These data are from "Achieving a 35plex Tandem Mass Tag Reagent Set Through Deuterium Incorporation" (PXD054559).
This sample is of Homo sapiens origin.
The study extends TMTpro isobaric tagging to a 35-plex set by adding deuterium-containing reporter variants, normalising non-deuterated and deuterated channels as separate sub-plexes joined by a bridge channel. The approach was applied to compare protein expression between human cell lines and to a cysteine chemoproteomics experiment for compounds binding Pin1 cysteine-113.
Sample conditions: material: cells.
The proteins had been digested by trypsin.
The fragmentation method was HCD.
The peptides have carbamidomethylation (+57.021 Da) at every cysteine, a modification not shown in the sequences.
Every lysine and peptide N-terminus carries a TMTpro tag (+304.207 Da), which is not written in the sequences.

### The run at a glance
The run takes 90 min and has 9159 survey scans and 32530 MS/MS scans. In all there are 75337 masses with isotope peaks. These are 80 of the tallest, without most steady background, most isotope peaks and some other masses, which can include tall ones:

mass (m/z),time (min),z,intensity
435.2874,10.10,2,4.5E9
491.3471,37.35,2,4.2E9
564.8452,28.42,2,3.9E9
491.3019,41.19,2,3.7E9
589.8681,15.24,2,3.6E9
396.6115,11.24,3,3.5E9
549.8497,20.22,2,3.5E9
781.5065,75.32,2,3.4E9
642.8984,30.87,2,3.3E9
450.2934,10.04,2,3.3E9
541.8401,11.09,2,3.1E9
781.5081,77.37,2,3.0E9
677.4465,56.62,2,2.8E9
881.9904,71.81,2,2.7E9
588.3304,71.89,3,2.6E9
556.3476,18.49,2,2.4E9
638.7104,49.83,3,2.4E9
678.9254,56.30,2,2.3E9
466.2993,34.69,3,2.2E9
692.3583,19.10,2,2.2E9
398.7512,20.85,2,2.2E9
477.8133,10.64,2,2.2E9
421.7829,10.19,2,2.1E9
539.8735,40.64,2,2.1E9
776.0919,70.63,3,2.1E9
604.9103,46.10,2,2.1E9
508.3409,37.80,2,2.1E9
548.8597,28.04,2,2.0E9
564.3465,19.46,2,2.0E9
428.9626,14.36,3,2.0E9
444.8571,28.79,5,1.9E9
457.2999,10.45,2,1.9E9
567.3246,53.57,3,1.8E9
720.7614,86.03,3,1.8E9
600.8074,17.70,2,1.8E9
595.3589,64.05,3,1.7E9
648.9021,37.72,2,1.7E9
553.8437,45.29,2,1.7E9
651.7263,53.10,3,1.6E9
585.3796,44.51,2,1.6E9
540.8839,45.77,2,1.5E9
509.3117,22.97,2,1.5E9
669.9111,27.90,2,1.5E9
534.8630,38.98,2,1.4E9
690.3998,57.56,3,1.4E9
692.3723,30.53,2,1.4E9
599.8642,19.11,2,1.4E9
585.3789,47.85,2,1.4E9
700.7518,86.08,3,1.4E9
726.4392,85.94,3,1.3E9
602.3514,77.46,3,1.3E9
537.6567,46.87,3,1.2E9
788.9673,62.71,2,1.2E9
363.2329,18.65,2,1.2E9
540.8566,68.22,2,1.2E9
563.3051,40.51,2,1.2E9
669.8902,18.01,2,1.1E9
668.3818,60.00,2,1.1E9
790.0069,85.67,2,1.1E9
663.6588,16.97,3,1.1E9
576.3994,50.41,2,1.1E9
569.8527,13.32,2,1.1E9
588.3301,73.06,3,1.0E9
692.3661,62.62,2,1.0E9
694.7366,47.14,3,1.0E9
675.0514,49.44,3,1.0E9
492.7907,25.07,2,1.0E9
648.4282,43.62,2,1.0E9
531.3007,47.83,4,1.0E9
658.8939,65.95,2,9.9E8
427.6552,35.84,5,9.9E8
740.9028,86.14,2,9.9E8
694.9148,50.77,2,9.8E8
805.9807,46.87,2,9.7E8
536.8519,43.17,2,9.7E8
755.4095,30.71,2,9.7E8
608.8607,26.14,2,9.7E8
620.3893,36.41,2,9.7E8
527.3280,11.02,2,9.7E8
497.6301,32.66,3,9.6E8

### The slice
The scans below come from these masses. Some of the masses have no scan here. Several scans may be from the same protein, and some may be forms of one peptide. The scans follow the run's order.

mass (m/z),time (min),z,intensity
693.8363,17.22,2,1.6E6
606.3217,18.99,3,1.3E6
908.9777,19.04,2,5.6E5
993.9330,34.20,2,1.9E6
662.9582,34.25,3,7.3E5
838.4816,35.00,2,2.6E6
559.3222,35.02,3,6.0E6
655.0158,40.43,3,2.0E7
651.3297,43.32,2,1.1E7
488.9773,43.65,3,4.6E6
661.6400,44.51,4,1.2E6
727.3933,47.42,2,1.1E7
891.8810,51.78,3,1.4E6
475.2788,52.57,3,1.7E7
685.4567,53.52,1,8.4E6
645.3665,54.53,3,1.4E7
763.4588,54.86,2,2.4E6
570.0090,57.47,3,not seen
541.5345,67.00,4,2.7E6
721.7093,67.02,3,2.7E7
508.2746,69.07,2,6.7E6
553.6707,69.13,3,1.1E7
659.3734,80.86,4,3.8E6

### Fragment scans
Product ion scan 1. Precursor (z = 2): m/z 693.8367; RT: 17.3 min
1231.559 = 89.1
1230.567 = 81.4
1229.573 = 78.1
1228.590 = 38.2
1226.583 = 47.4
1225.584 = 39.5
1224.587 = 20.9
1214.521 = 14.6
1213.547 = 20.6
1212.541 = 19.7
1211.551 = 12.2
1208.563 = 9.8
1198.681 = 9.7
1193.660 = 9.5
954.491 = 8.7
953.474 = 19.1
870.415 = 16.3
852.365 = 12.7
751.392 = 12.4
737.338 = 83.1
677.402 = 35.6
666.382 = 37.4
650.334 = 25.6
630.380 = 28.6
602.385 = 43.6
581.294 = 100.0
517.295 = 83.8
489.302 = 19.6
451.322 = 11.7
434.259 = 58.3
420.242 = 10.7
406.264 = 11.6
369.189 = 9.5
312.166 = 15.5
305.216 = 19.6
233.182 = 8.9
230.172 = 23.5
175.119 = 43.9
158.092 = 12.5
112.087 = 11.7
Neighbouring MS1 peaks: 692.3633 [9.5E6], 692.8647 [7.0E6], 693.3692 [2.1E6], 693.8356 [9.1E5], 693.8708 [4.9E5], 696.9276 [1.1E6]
First choice: TEDYGMGPGR (confident)
Fragment ions: y1 +R = 175.119 | y7 = 737.338 | y8 +D = 852.365 | b1 +T = 406.264 | b3 +ED = 650.334 | b5 +YG = 870.415 | b9 = 1212.541 | y1-NH3 = 158.092 | y3-NH3 = 312.166 | y4-NH3 = 369.189 | b2-H2O = 517.295 | R-NH3 immonium = 112.087 | tag ion = 305.216 | b9 isotope = 1213.547

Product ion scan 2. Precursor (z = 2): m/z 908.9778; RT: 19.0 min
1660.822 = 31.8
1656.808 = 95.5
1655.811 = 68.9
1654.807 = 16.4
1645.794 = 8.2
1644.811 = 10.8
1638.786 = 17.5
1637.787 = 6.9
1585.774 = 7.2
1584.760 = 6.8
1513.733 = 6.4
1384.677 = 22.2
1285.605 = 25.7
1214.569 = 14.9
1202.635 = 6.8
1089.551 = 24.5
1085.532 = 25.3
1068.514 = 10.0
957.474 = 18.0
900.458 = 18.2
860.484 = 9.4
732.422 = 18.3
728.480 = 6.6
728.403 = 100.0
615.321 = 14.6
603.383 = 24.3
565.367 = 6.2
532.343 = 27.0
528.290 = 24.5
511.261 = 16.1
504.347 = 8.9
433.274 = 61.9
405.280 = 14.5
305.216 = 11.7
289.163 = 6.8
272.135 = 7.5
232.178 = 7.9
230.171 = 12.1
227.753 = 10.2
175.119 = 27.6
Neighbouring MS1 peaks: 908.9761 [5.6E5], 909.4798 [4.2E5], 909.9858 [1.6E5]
First choice: QVAEQGGDLSPAANR (confident)
Fragment ions: y1 +R = 175.119 | y2 +N = 289.163 | y5 +PAA = 528.290 | y6 +S = 615.321 | y7 +L = 728.403 | y9 +GD = 900.458 | y10 +G = 957.474 | y11 +Q = 1085.532 | y12 +E = 1214.569 | y13 +A = 1285.605 | y14 +V = 1384.677 | b1 +Q = 433.274 | b2 +V = 532.343 | b3 +A = 603.383 | b4 +E = 732.422 | b5 +Q = 860.484 | b8 +GGD = 1089.551 | b9 +L = 1202.635 | y2-NH3 = 272.135 | y5-NH3 = 511.261 | y11-NH3 = 1068.514 | a1 = 405.280 | a2 = 504.347 | tag ion = 305.216

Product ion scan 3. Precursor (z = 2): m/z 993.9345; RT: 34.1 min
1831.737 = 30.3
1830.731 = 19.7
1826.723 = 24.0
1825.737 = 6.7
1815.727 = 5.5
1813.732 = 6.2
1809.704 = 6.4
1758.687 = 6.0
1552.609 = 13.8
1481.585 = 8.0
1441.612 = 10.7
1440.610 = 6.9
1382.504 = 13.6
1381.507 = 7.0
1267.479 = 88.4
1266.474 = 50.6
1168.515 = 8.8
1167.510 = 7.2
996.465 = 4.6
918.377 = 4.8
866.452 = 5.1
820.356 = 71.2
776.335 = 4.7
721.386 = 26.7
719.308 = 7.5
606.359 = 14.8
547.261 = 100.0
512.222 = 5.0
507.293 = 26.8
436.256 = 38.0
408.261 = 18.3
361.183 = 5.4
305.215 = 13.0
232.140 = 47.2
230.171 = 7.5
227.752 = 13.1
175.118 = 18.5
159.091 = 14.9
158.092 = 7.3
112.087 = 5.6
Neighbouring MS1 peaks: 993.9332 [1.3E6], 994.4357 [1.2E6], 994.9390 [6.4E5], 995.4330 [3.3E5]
First choice: MAVDGGCGDTGDWEGR (confident)
Fragment ions: y1 +R = 175.118 | y2 +G = 232.140 | y3 +E = 361.183 | y4 +W = 547.261 | y6 +GD = 719.308 | y7 +T = 820.356 | y12 = 1266.474 | y13 +D = 1381.507 | b1 +M = 436.256 | b2 +A = 507.293 | b3 +V = 606.359 | b4 +D = 721.386 | b9 = 1167.510 | b12 +TGD = 1440.610 | y1-NH3 = 158.092 | a1 = 408.261 | R-NH3 immonium = 112.087 | W immonium = 159.091 | tag ion = 305.215 | b9 isotope = 1168.515 | b12 isotope = 1441.612

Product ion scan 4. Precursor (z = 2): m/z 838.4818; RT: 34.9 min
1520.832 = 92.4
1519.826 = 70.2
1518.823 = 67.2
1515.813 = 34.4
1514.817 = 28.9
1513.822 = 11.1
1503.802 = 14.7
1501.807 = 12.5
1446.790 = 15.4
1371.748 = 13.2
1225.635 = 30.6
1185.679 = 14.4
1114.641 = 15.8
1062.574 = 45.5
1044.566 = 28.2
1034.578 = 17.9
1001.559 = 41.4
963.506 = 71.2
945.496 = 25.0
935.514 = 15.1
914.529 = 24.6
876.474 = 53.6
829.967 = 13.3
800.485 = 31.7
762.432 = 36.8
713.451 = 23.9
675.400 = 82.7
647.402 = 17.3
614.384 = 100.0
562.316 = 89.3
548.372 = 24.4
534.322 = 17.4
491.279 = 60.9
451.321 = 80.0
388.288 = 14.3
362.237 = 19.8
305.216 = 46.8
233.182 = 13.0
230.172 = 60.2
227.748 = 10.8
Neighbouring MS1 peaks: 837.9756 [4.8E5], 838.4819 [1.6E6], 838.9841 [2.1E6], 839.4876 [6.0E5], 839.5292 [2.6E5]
First choice: GEALSNSVYK (confident)
Fragment ions: y1 +K = 451.321 | y2 +Y = 614.384 | y3 +V = 713.451 | y4 +S = 800.485 | y5 +N = 914.529 | y6 +S = 1001.559 | y7 +L = 1114.641 | y8 +A = 1185.679 | b1 +G = 362.237 | b2 +E = 491.279 | b3 +A = 562.316 | b4 +L = 675.400 | b5 +S = 762.432 | b6 +N = 876.474 | b7 +S = 963.506 | b8 +V = 1062.574 | b9 +Y = 1225.635 | b7-H2O = 945.496 | b8-H2O = 1044.566 | a3 = 534.322 | a4 = 647.402 | a7 = 935.514 | a8 = 1034.578 | precursor-NH3++ = 829.967 | tag ion = 305.216

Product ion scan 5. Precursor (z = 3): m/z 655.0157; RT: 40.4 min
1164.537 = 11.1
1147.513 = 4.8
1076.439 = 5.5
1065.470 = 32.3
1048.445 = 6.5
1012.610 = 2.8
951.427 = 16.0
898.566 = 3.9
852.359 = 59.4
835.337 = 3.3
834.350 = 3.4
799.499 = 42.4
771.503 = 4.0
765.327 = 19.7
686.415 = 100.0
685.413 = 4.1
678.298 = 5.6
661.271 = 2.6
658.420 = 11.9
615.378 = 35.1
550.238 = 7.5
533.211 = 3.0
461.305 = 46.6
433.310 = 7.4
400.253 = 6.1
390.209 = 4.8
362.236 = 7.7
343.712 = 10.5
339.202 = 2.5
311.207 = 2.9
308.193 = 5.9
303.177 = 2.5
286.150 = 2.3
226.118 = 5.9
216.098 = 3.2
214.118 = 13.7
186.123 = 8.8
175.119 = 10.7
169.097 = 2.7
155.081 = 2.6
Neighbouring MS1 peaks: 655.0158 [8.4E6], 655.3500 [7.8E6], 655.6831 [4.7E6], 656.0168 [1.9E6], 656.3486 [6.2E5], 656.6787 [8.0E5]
First choice: GVPGAIVNVSSQCSQR (confident)
Fragment ions: y1 +R = 175.119 | y2 +Q = 303.177 | y3 +S = 390.209 | y4 +C = 550.238 | y5 +Q = 678.298 | y6 +S = 765.327 | y7 +S = 852.359 | y8 +V = 951.427 | y9 +N = 1065.470 | y10 +V = 1164.537 | b1 +G = 362.236 | b2 +V = 461.305 | b4 +PG = 615.378 | b5 +A = 686.415 | b6 +I = 799.499 | b7 +V = 898.566 | b8 +N = 1012.610 | y2-NH3 = 286.150 | y4-NH3 = 533.211 | y5-NH3 = 661.271 | y7-H2O = 834.350 | y7-NH3 = 835.337 | y9-NH3 = 1048.445 | y10-NH3 = 1147.513 | a2 = 433.310 | a5 = 658.420 | a6 = 771.503 | internal PG = 155.081 | internal VN-CO = 186.123 | internal VN = 214.118 | internal SQ = 216.098 | internal PGA = 226.118 | internal PGAI = 339.202

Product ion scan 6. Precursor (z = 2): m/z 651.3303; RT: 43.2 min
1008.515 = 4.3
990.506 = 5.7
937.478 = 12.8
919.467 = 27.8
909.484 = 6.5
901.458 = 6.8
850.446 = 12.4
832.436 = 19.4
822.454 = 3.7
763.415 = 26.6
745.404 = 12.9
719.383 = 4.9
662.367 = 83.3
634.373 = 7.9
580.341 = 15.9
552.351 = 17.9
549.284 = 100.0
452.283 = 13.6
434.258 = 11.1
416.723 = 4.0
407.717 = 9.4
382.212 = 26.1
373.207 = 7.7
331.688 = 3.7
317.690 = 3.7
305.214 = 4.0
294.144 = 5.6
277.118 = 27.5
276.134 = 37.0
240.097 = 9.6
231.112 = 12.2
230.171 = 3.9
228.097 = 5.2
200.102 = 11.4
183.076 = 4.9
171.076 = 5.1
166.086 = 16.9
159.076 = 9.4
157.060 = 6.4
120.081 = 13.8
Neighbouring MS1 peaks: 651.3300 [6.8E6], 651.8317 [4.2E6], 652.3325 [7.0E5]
First choice: EDITSSAQF (confident)
Fragment ions: y1 +F = 166.086 | y2 +Q = 294.144 | b1 +E = 434.258 | b2 +D = 549.284 | b3 +I = 662.367 | b4 +T = 763.415 | b5 +S = 850.446 | b6 +S = 937.478 | b7 +A = 1008.515 | y2-H2O = 276.134 | y2-NH3 = 277.118 | b4-H2O = 745.404 | b5-H2O = 832.436 | b6-H2O = 919.467 | b7-H2O = 990.506 | a3 = 634.373 | a5 = 822.454 | a6 = 909.484 | internal SA = 159.076 | internal AQ = 200.102 | F immonium = 120.081 | tag ion = 305.214

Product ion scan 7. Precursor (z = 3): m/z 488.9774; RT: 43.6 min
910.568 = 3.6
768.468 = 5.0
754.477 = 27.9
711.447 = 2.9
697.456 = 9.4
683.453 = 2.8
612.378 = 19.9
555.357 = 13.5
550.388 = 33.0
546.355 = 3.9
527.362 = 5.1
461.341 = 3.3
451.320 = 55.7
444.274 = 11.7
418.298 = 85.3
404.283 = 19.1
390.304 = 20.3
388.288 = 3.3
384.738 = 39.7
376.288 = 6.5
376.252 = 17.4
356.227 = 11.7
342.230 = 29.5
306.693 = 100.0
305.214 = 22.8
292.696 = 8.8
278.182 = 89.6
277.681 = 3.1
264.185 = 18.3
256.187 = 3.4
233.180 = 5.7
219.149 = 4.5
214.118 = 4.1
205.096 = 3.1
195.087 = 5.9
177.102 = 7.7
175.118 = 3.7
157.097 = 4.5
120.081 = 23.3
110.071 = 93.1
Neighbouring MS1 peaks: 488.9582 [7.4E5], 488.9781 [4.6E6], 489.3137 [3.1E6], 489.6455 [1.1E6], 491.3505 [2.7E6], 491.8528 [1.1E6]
First choice: IHGVGFVK (confident)
Fragment ions: y1 +K = 451.320 | y2 +V = 550.388 | y3 +F = 697.456 | y4 +G = 754.477 | y6 +GV = 910.568 | b1 +I = 418.298 | b2 +H = 555.357 | b2++ = 278.182 | b3 +G = 612.378 | b3++ = 306.693 | b4 +V = 711.447 | b4++ = 356.227 | b5 +G = 768.468 | b5++ = 384.738 | a1 = 390.304 | a2 = 527.362 | a4 = 683.453 | internal GV = 157.097 | internal GF-CO = 177.102 | internal HG = 195.087 | internal GF = 205.096 | internal GVG = 214.118 | H immonium = 110.071 | F immonium = 120.081 | tag ion = 305.214

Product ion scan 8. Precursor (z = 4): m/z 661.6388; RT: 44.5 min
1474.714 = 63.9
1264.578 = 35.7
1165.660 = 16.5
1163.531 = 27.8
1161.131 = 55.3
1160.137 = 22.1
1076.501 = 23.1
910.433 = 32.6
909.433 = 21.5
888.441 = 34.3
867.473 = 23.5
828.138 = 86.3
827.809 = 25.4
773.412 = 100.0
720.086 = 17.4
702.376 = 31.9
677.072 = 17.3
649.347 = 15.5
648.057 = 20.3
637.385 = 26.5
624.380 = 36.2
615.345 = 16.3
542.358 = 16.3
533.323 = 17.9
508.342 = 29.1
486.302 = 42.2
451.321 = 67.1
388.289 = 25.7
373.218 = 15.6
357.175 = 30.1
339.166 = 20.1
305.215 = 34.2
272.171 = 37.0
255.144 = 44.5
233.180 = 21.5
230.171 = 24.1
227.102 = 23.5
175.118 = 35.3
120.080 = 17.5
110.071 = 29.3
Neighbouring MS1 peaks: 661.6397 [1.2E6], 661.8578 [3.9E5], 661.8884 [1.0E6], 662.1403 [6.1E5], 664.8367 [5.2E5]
First choice: KKPLTSGMDASELTPR (confident)
Fragment ions: y1 +R = 175.118 | y2 +P = 272.171 | y3 +T = 373.218 | y4 +L = 486.302 | y5 +E = 615.345 | y6 +S = 702.376 | y7 +A = 773.412 | y8 +D = 888.441 | y10 +GM = 1076.501 | y11 +S = 1163.531 | y12 +T = 1264.578 | y14 +PL = 1474.714 | b7+++ = 542.358 | b9+++ +MD = 624.380 | b10+++ +A = 648.057 | b11+++ +S = 677.072 | b12+++ +E = 720.086 | y2-NH3 = 255.144 | tag ion = 305.215

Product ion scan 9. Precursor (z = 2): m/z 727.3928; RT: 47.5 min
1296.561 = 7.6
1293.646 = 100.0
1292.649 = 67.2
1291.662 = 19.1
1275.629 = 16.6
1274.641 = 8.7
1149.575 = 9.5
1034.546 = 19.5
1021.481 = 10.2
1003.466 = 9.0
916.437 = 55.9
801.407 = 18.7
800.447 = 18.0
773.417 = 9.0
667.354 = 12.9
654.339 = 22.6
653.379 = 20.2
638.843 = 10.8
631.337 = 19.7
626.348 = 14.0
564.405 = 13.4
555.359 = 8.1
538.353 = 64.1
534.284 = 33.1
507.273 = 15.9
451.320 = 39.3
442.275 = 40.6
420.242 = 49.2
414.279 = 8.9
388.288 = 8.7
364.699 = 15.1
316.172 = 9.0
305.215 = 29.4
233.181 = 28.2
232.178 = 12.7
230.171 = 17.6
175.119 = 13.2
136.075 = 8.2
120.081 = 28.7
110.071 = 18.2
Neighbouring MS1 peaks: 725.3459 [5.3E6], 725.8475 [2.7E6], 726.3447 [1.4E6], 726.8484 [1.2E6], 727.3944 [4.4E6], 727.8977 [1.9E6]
First choice: DSFFDSK (confident)
Fragment ions: y1 +K = 451.320 | y2 +S = 538.353 | y3 +D = 653.379 | y4 +F = 800.447 | y6 +SF = 1034.546 | b1 +D = 420.242 | b2 +S = 507.273 | b3 +F = 654.339 | b4 +F = 801.407 | b5 +D = 916.437 | b6 +S = 1003.466 | a3 = 626.348 | a4 = 773.417 | F immonium = 120.081 | tag ion = 305.215

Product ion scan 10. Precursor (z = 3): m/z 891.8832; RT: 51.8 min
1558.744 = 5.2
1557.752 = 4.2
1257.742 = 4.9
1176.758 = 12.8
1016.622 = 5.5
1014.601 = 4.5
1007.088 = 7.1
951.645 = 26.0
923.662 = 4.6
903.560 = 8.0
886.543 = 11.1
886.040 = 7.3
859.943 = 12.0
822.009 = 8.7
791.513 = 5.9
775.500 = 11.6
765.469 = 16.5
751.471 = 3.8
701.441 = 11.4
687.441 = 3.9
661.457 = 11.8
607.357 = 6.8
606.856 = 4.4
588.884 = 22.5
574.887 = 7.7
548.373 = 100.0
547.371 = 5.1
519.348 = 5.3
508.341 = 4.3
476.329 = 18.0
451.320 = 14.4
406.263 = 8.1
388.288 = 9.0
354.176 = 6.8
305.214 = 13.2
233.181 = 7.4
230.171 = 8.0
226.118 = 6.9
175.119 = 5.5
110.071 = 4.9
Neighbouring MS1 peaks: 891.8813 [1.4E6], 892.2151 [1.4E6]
First choice: TLKPQPQQLQQNLPK (confident)
Fragment ions: y1 +K = 451.320 | y2 +P = 548.373 | y3 +L = 661.457 | y4 +N = 775.500 | y5 +Q = 903.560 | b1 +T = 406.263 | b2 +L = 519.348 | b3 +K = 951.645 | b3++ = 476.329 | b5 +PQ = 1176.758 | b5++ = 588.884 | b7++ +PQ = 701.441 | b8++ +Q = 765.469 | b9++ +L = 822.009 | b10++ +Q = 886.040 | b12++ +QN = 1007.088 | y6-NH3 = 1014.601 | a3 = 923.662 | internal PQ = 226.118 | internal QPQ = 354.176 | tag ion = 305.214 | b10++ isotope = 886.543

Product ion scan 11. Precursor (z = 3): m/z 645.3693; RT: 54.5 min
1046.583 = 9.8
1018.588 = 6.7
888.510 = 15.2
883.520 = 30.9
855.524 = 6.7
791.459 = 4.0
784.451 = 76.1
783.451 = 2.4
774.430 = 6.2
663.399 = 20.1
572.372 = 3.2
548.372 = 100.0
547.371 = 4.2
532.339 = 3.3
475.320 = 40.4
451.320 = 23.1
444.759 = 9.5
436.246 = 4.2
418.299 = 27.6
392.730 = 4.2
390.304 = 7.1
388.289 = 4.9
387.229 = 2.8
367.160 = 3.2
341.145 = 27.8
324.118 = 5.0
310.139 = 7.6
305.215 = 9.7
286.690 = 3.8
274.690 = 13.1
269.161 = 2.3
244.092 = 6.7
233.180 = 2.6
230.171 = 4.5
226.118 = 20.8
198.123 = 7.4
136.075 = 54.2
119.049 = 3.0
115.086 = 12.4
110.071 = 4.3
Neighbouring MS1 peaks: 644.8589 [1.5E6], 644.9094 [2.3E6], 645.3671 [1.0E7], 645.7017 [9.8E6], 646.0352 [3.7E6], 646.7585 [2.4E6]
First choice: LGPPDVYPQDPK (confident)
Fragment ions: y1 +K = 451.320 | y2 +P = 548.372 | y2++ = 274.690 | y3 +D = 663.399 | y4 +Q = 791.459 | y5 +P = 888.510 | y5++ = 444.759 | b1 +L = 418.299 | b2 +G = 475.320 | b3 +P = 572.372 | b5 +PD = 784.451 | b6 +V = 883.520 | b7 +Y = 1046.583 | y4-NH3 = 774.430 | y4-H2O++ = 387.229 | y5-NH3++ = 436.246 | a1 = 390.304 | a6 = 855.524 | a7 = 1018.588 | internal PQ-CO = 198.123 | internal PQ = 226.118 | internal QD = 244.092 | internal PPD = 310.139 | internal PQD = 341.145 | internal GPPD = 367.160 | Y immonium = 136.075 | tag ion = 305.215

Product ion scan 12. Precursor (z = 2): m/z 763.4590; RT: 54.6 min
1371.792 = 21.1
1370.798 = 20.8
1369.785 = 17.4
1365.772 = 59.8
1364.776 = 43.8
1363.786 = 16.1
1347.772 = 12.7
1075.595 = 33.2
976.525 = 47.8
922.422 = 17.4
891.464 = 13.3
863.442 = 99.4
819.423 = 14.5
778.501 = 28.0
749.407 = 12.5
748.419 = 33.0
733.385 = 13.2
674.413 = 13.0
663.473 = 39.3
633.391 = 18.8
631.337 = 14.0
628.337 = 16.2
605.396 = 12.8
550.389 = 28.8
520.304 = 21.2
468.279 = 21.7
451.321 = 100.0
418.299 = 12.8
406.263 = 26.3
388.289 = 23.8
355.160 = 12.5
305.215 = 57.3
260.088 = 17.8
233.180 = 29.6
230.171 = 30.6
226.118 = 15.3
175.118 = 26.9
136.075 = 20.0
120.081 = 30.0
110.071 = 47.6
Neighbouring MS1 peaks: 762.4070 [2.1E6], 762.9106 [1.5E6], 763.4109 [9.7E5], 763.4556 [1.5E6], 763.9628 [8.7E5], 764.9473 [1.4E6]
First choice: TNLDDLVK (confident)
Fragment ions: y1 +K = 451.321 | y2 +V = 550.389 | y3 +L = 663.473 | y4 +D = 778.501 | b1 +T = 406.263 | b2 +N = 520.304 | b3 +L = 633.391 | b4 +D = 748.419 | b5 +D = 863.442 | b6 +L = 976.525 | b7 +V = 1075.595 | a3 = 605.396 | tag ion = 305.215

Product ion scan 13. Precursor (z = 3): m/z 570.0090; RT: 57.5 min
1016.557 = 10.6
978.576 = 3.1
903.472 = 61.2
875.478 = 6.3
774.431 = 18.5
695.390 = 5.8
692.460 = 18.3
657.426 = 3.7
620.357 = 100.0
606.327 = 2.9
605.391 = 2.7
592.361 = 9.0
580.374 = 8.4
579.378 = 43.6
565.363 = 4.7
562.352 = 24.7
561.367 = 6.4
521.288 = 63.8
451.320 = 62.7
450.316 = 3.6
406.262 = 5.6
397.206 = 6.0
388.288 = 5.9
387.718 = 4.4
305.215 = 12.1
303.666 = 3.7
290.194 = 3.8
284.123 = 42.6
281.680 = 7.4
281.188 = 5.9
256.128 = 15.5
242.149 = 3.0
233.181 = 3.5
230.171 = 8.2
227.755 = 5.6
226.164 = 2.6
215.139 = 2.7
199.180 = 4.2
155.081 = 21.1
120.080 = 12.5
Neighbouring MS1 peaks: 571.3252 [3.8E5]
First choice: TDVPGELLQK (confident)
Fragment ions: y1 +K = 451.320 | y1++ = 226.164 | y2 +Q = 579.378 | y2++ = 290.194 | y3 +L = 692.460 | b1 +T = 406.262 | b2 +D = 521.288 | b3 +V = 620.357 | b5 +PG = 774.431 | b6 +E = 903.472 | b7 +L = 1016.557 | y2-H2O = 561.367 | y2-NH3 = 562.352 | y2-NH3++ = 281.680 | a3 = 592.361 | a6 = 875.478 | internal PG = 155.081 | internal LQ = 242.149 | internal PGE = 284.123 | internal PGEL = 397.206 | tag ion = 305.215

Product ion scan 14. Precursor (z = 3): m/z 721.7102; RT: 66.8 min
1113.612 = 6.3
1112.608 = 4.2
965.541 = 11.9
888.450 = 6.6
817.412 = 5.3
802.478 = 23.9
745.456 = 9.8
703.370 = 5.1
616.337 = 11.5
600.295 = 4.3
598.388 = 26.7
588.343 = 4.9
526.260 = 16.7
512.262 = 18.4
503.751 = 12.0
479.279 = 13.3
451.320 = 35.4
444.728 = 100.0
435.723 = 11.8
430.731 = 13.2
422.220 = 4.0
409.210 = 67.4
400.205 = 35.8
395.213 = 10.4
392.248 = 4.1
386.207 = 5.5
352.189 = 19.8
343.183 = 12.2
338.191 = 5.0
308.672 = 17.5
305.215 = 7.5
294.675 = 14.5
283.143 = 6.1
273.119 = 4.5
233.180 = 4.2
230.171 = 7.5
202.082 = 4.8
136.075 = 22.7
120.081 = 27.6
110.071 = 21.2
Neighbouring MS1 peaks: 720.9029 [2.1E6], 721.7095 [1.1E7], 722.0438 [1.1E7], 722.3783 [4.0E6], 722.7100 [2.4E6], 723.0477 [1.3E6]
First choice: SSHSNAYFYGFFK (confident)
Fragment ions: y1 +K = 451.320 | y2 +F = 598.388 | y3 +F = 745.456 | y4 +G = 802.478 | y5 +Y = 965.541 | y6 +F = 1112.608 | b1 +S = 392.248 | b2 +S = 479.279 | b3 +H = 616.337 | b3++ = 308.672 | b4 +S = 703.370 | b4++ = 352.189 | b5 +N = 817.412 | b5++ = 409.210 | b6 +A = 888.450 | b6++ = 444.728 | b7++ +Y = 526.260 | b4-H2O++ = 343.183 | b5-H2O++ = 400.205 | b6-H2O++ = 435.723 | a3 = 588.343 | internal SN = 202.082 | internal SNA = 273.119 | H immonium = 110.071 | F immonium = 120.081 | Y immonium = 136.075 | tag ion = 305.215

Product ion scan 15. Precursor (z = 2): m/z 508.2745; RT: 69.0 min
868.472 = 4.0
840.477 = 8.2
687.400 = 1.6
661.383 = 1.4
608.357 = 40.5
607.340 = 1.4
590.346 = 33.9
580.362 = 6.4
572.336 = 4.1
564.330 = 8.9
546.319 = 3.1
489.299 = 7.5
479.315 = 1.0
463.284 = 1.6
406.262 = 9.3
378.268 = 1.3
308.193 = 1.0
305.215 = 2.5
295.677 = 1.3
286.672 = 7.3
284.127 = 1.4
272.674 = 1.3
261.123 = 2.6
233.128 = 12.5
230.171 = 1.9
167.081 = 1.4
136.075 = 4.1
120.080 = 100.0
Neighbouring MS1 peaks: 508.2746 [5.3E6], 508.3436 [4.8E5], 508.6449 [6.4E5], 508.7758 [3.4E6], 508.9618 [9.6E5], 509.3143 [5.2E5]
First choice: no reliable match

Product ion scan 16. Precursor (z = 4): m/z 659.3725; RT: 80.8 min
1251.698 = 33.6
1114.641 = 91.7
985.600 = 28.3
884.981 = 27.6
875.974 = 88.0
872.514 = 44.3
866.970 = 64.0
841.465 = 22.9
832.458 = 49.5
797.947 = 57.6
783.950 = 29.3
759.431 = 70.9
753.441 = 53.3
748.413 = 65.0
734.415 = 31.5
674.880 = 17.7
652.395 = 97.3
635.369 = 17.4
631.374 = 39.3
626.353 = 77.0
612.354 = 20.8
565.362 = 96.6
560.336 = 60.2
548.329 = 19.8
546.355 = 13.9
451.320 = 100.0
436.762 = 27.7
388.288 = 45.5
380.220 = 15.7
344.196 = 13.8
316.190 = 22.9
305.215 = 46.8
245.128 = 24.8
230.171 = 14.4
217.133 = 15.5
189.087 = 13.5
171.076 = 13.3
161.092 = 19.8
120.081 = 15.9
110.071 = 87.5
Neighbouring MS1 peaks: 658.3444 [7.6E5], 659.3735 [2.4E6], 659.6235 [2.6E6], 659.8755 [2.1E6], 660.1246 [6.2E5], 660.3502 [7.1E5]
First choice: PSAAQLLEHPFVSSITSNK (confident)
Fragment ions: y1 +K = 451.320 | y2 +N = 565.362 | y3 +S = 652.395 | y4 +T = 753.441 | b3 +PSA = 560.336 | b4 +A = 631.374 | b5 +Q = 759.431 | b6 +L = 872.514 | b7 +L = 985.600 | b8 +E = 1114.641 | b9 +H = 1251.698 | b9++ = 626.353 | b10++ +P = 674.880 | b11++ +F = 748.413 | b12++ +V = 797.947 | b13++ +S = 841.465 | b14++ +S = 884.981 | y3-NH3 = 635.369 | b13-H2O++ = 832.458 | b14-H2O++ = 875.974 | internal TS-CO = 161.092 | internal TS-H2O = 171.076 | internal TS = 189.087 | internal PF-CO = 217.133 | internal PF = 245.128 | internal PFV = 344.196 | H immonium = 110.071 | F immonium = 120.081 | tag ion = 305.215

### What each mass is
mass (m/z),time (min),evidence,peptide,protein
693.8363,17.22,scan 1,TEDYGMGPGR,MED12
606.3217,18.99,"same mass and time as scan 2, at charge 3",QVAEQGGDLSPAANR,STK10
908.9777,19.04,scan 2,QVAEQGGDLSPAANR,STK10
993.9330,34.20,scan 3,MAVDGGCGDTGDWEGR,UBA3
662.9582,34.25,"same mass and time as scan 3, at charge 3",MAVDGGCGDTGDWEGR,UBA3
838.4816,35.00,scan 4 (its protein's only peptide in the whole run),GEALSNSVYK,ZCCHC24 (rests on one peptide)
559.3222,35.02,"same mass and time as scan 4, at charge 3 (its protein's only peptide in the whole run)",GEALSNSVYK,ZCCHC24 (rests on one peptide)
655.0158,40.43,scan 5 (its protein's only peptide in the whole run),GVPGAIVNVSSQCSQR,DCXR (rests on one peptide)
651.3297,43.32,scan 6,EDITSSAQF,ZFR
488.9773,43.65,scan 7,IHGVGFVK,ANO1
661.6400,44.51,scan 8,KKPLTSGMDASELTPR,EXPH5
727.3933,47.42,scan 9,DSFFDSK,ANO1
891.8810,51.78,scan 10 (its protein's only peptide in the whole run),TLKPQPQQLQQNLPK,C11orf52 (rests on one peptide)
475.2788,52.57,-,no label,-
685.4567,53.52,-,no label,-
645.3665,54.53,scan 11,LGPPDVYPQDPK,MED12 (or a close relative)
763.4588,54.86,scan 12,TNLDDLVK,EXPH5
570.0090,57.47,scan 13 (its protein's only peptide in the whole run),TDVPGELLQK,XRCC3 (rests on one peptide)
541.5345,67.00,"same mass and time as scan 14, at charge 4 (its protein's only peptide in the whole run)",SSHSNAYFYGFFK,ZMPSTE24 (rests on one peptide)
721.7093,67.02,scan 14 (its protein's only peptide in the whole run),SSHSNAYFYGFFK,ZMPSTE24 (rests on one peptide)
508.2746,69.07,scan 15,no label,-
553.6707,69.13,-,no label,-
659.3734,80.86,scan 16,PSAAQLLEHPFVSSITSNK,STK10

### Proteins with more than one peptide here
- Scans 1 and 11: 2 peptides of Mediator of RNA polymerase II transcription subunit 12 (MED12, Q93074). These scans cover residues 19-30 and 1799-1808 of its 2177 residues. 1 of the peptides could also come from a close relative.
- Scans 2 and 16: 2 peptides of Serine/threonine-protein kinase 10 (STK10, O94804). These scans cover residues 283-301 and 429-443 of its 968 residues.
- Scans 7 and 9: 2 peptides of Anoctamin-1 (ANO1, Q5XXA6). These scans cover residues 150-157 and 238-244 of its 986 residues.
- Scans 8 and 12: 2 peptides of Exophilin-5 (EXPH5, Q8NEV8). These scans cover residues 1140-1155 and 1577-1584 of its 1989 residues.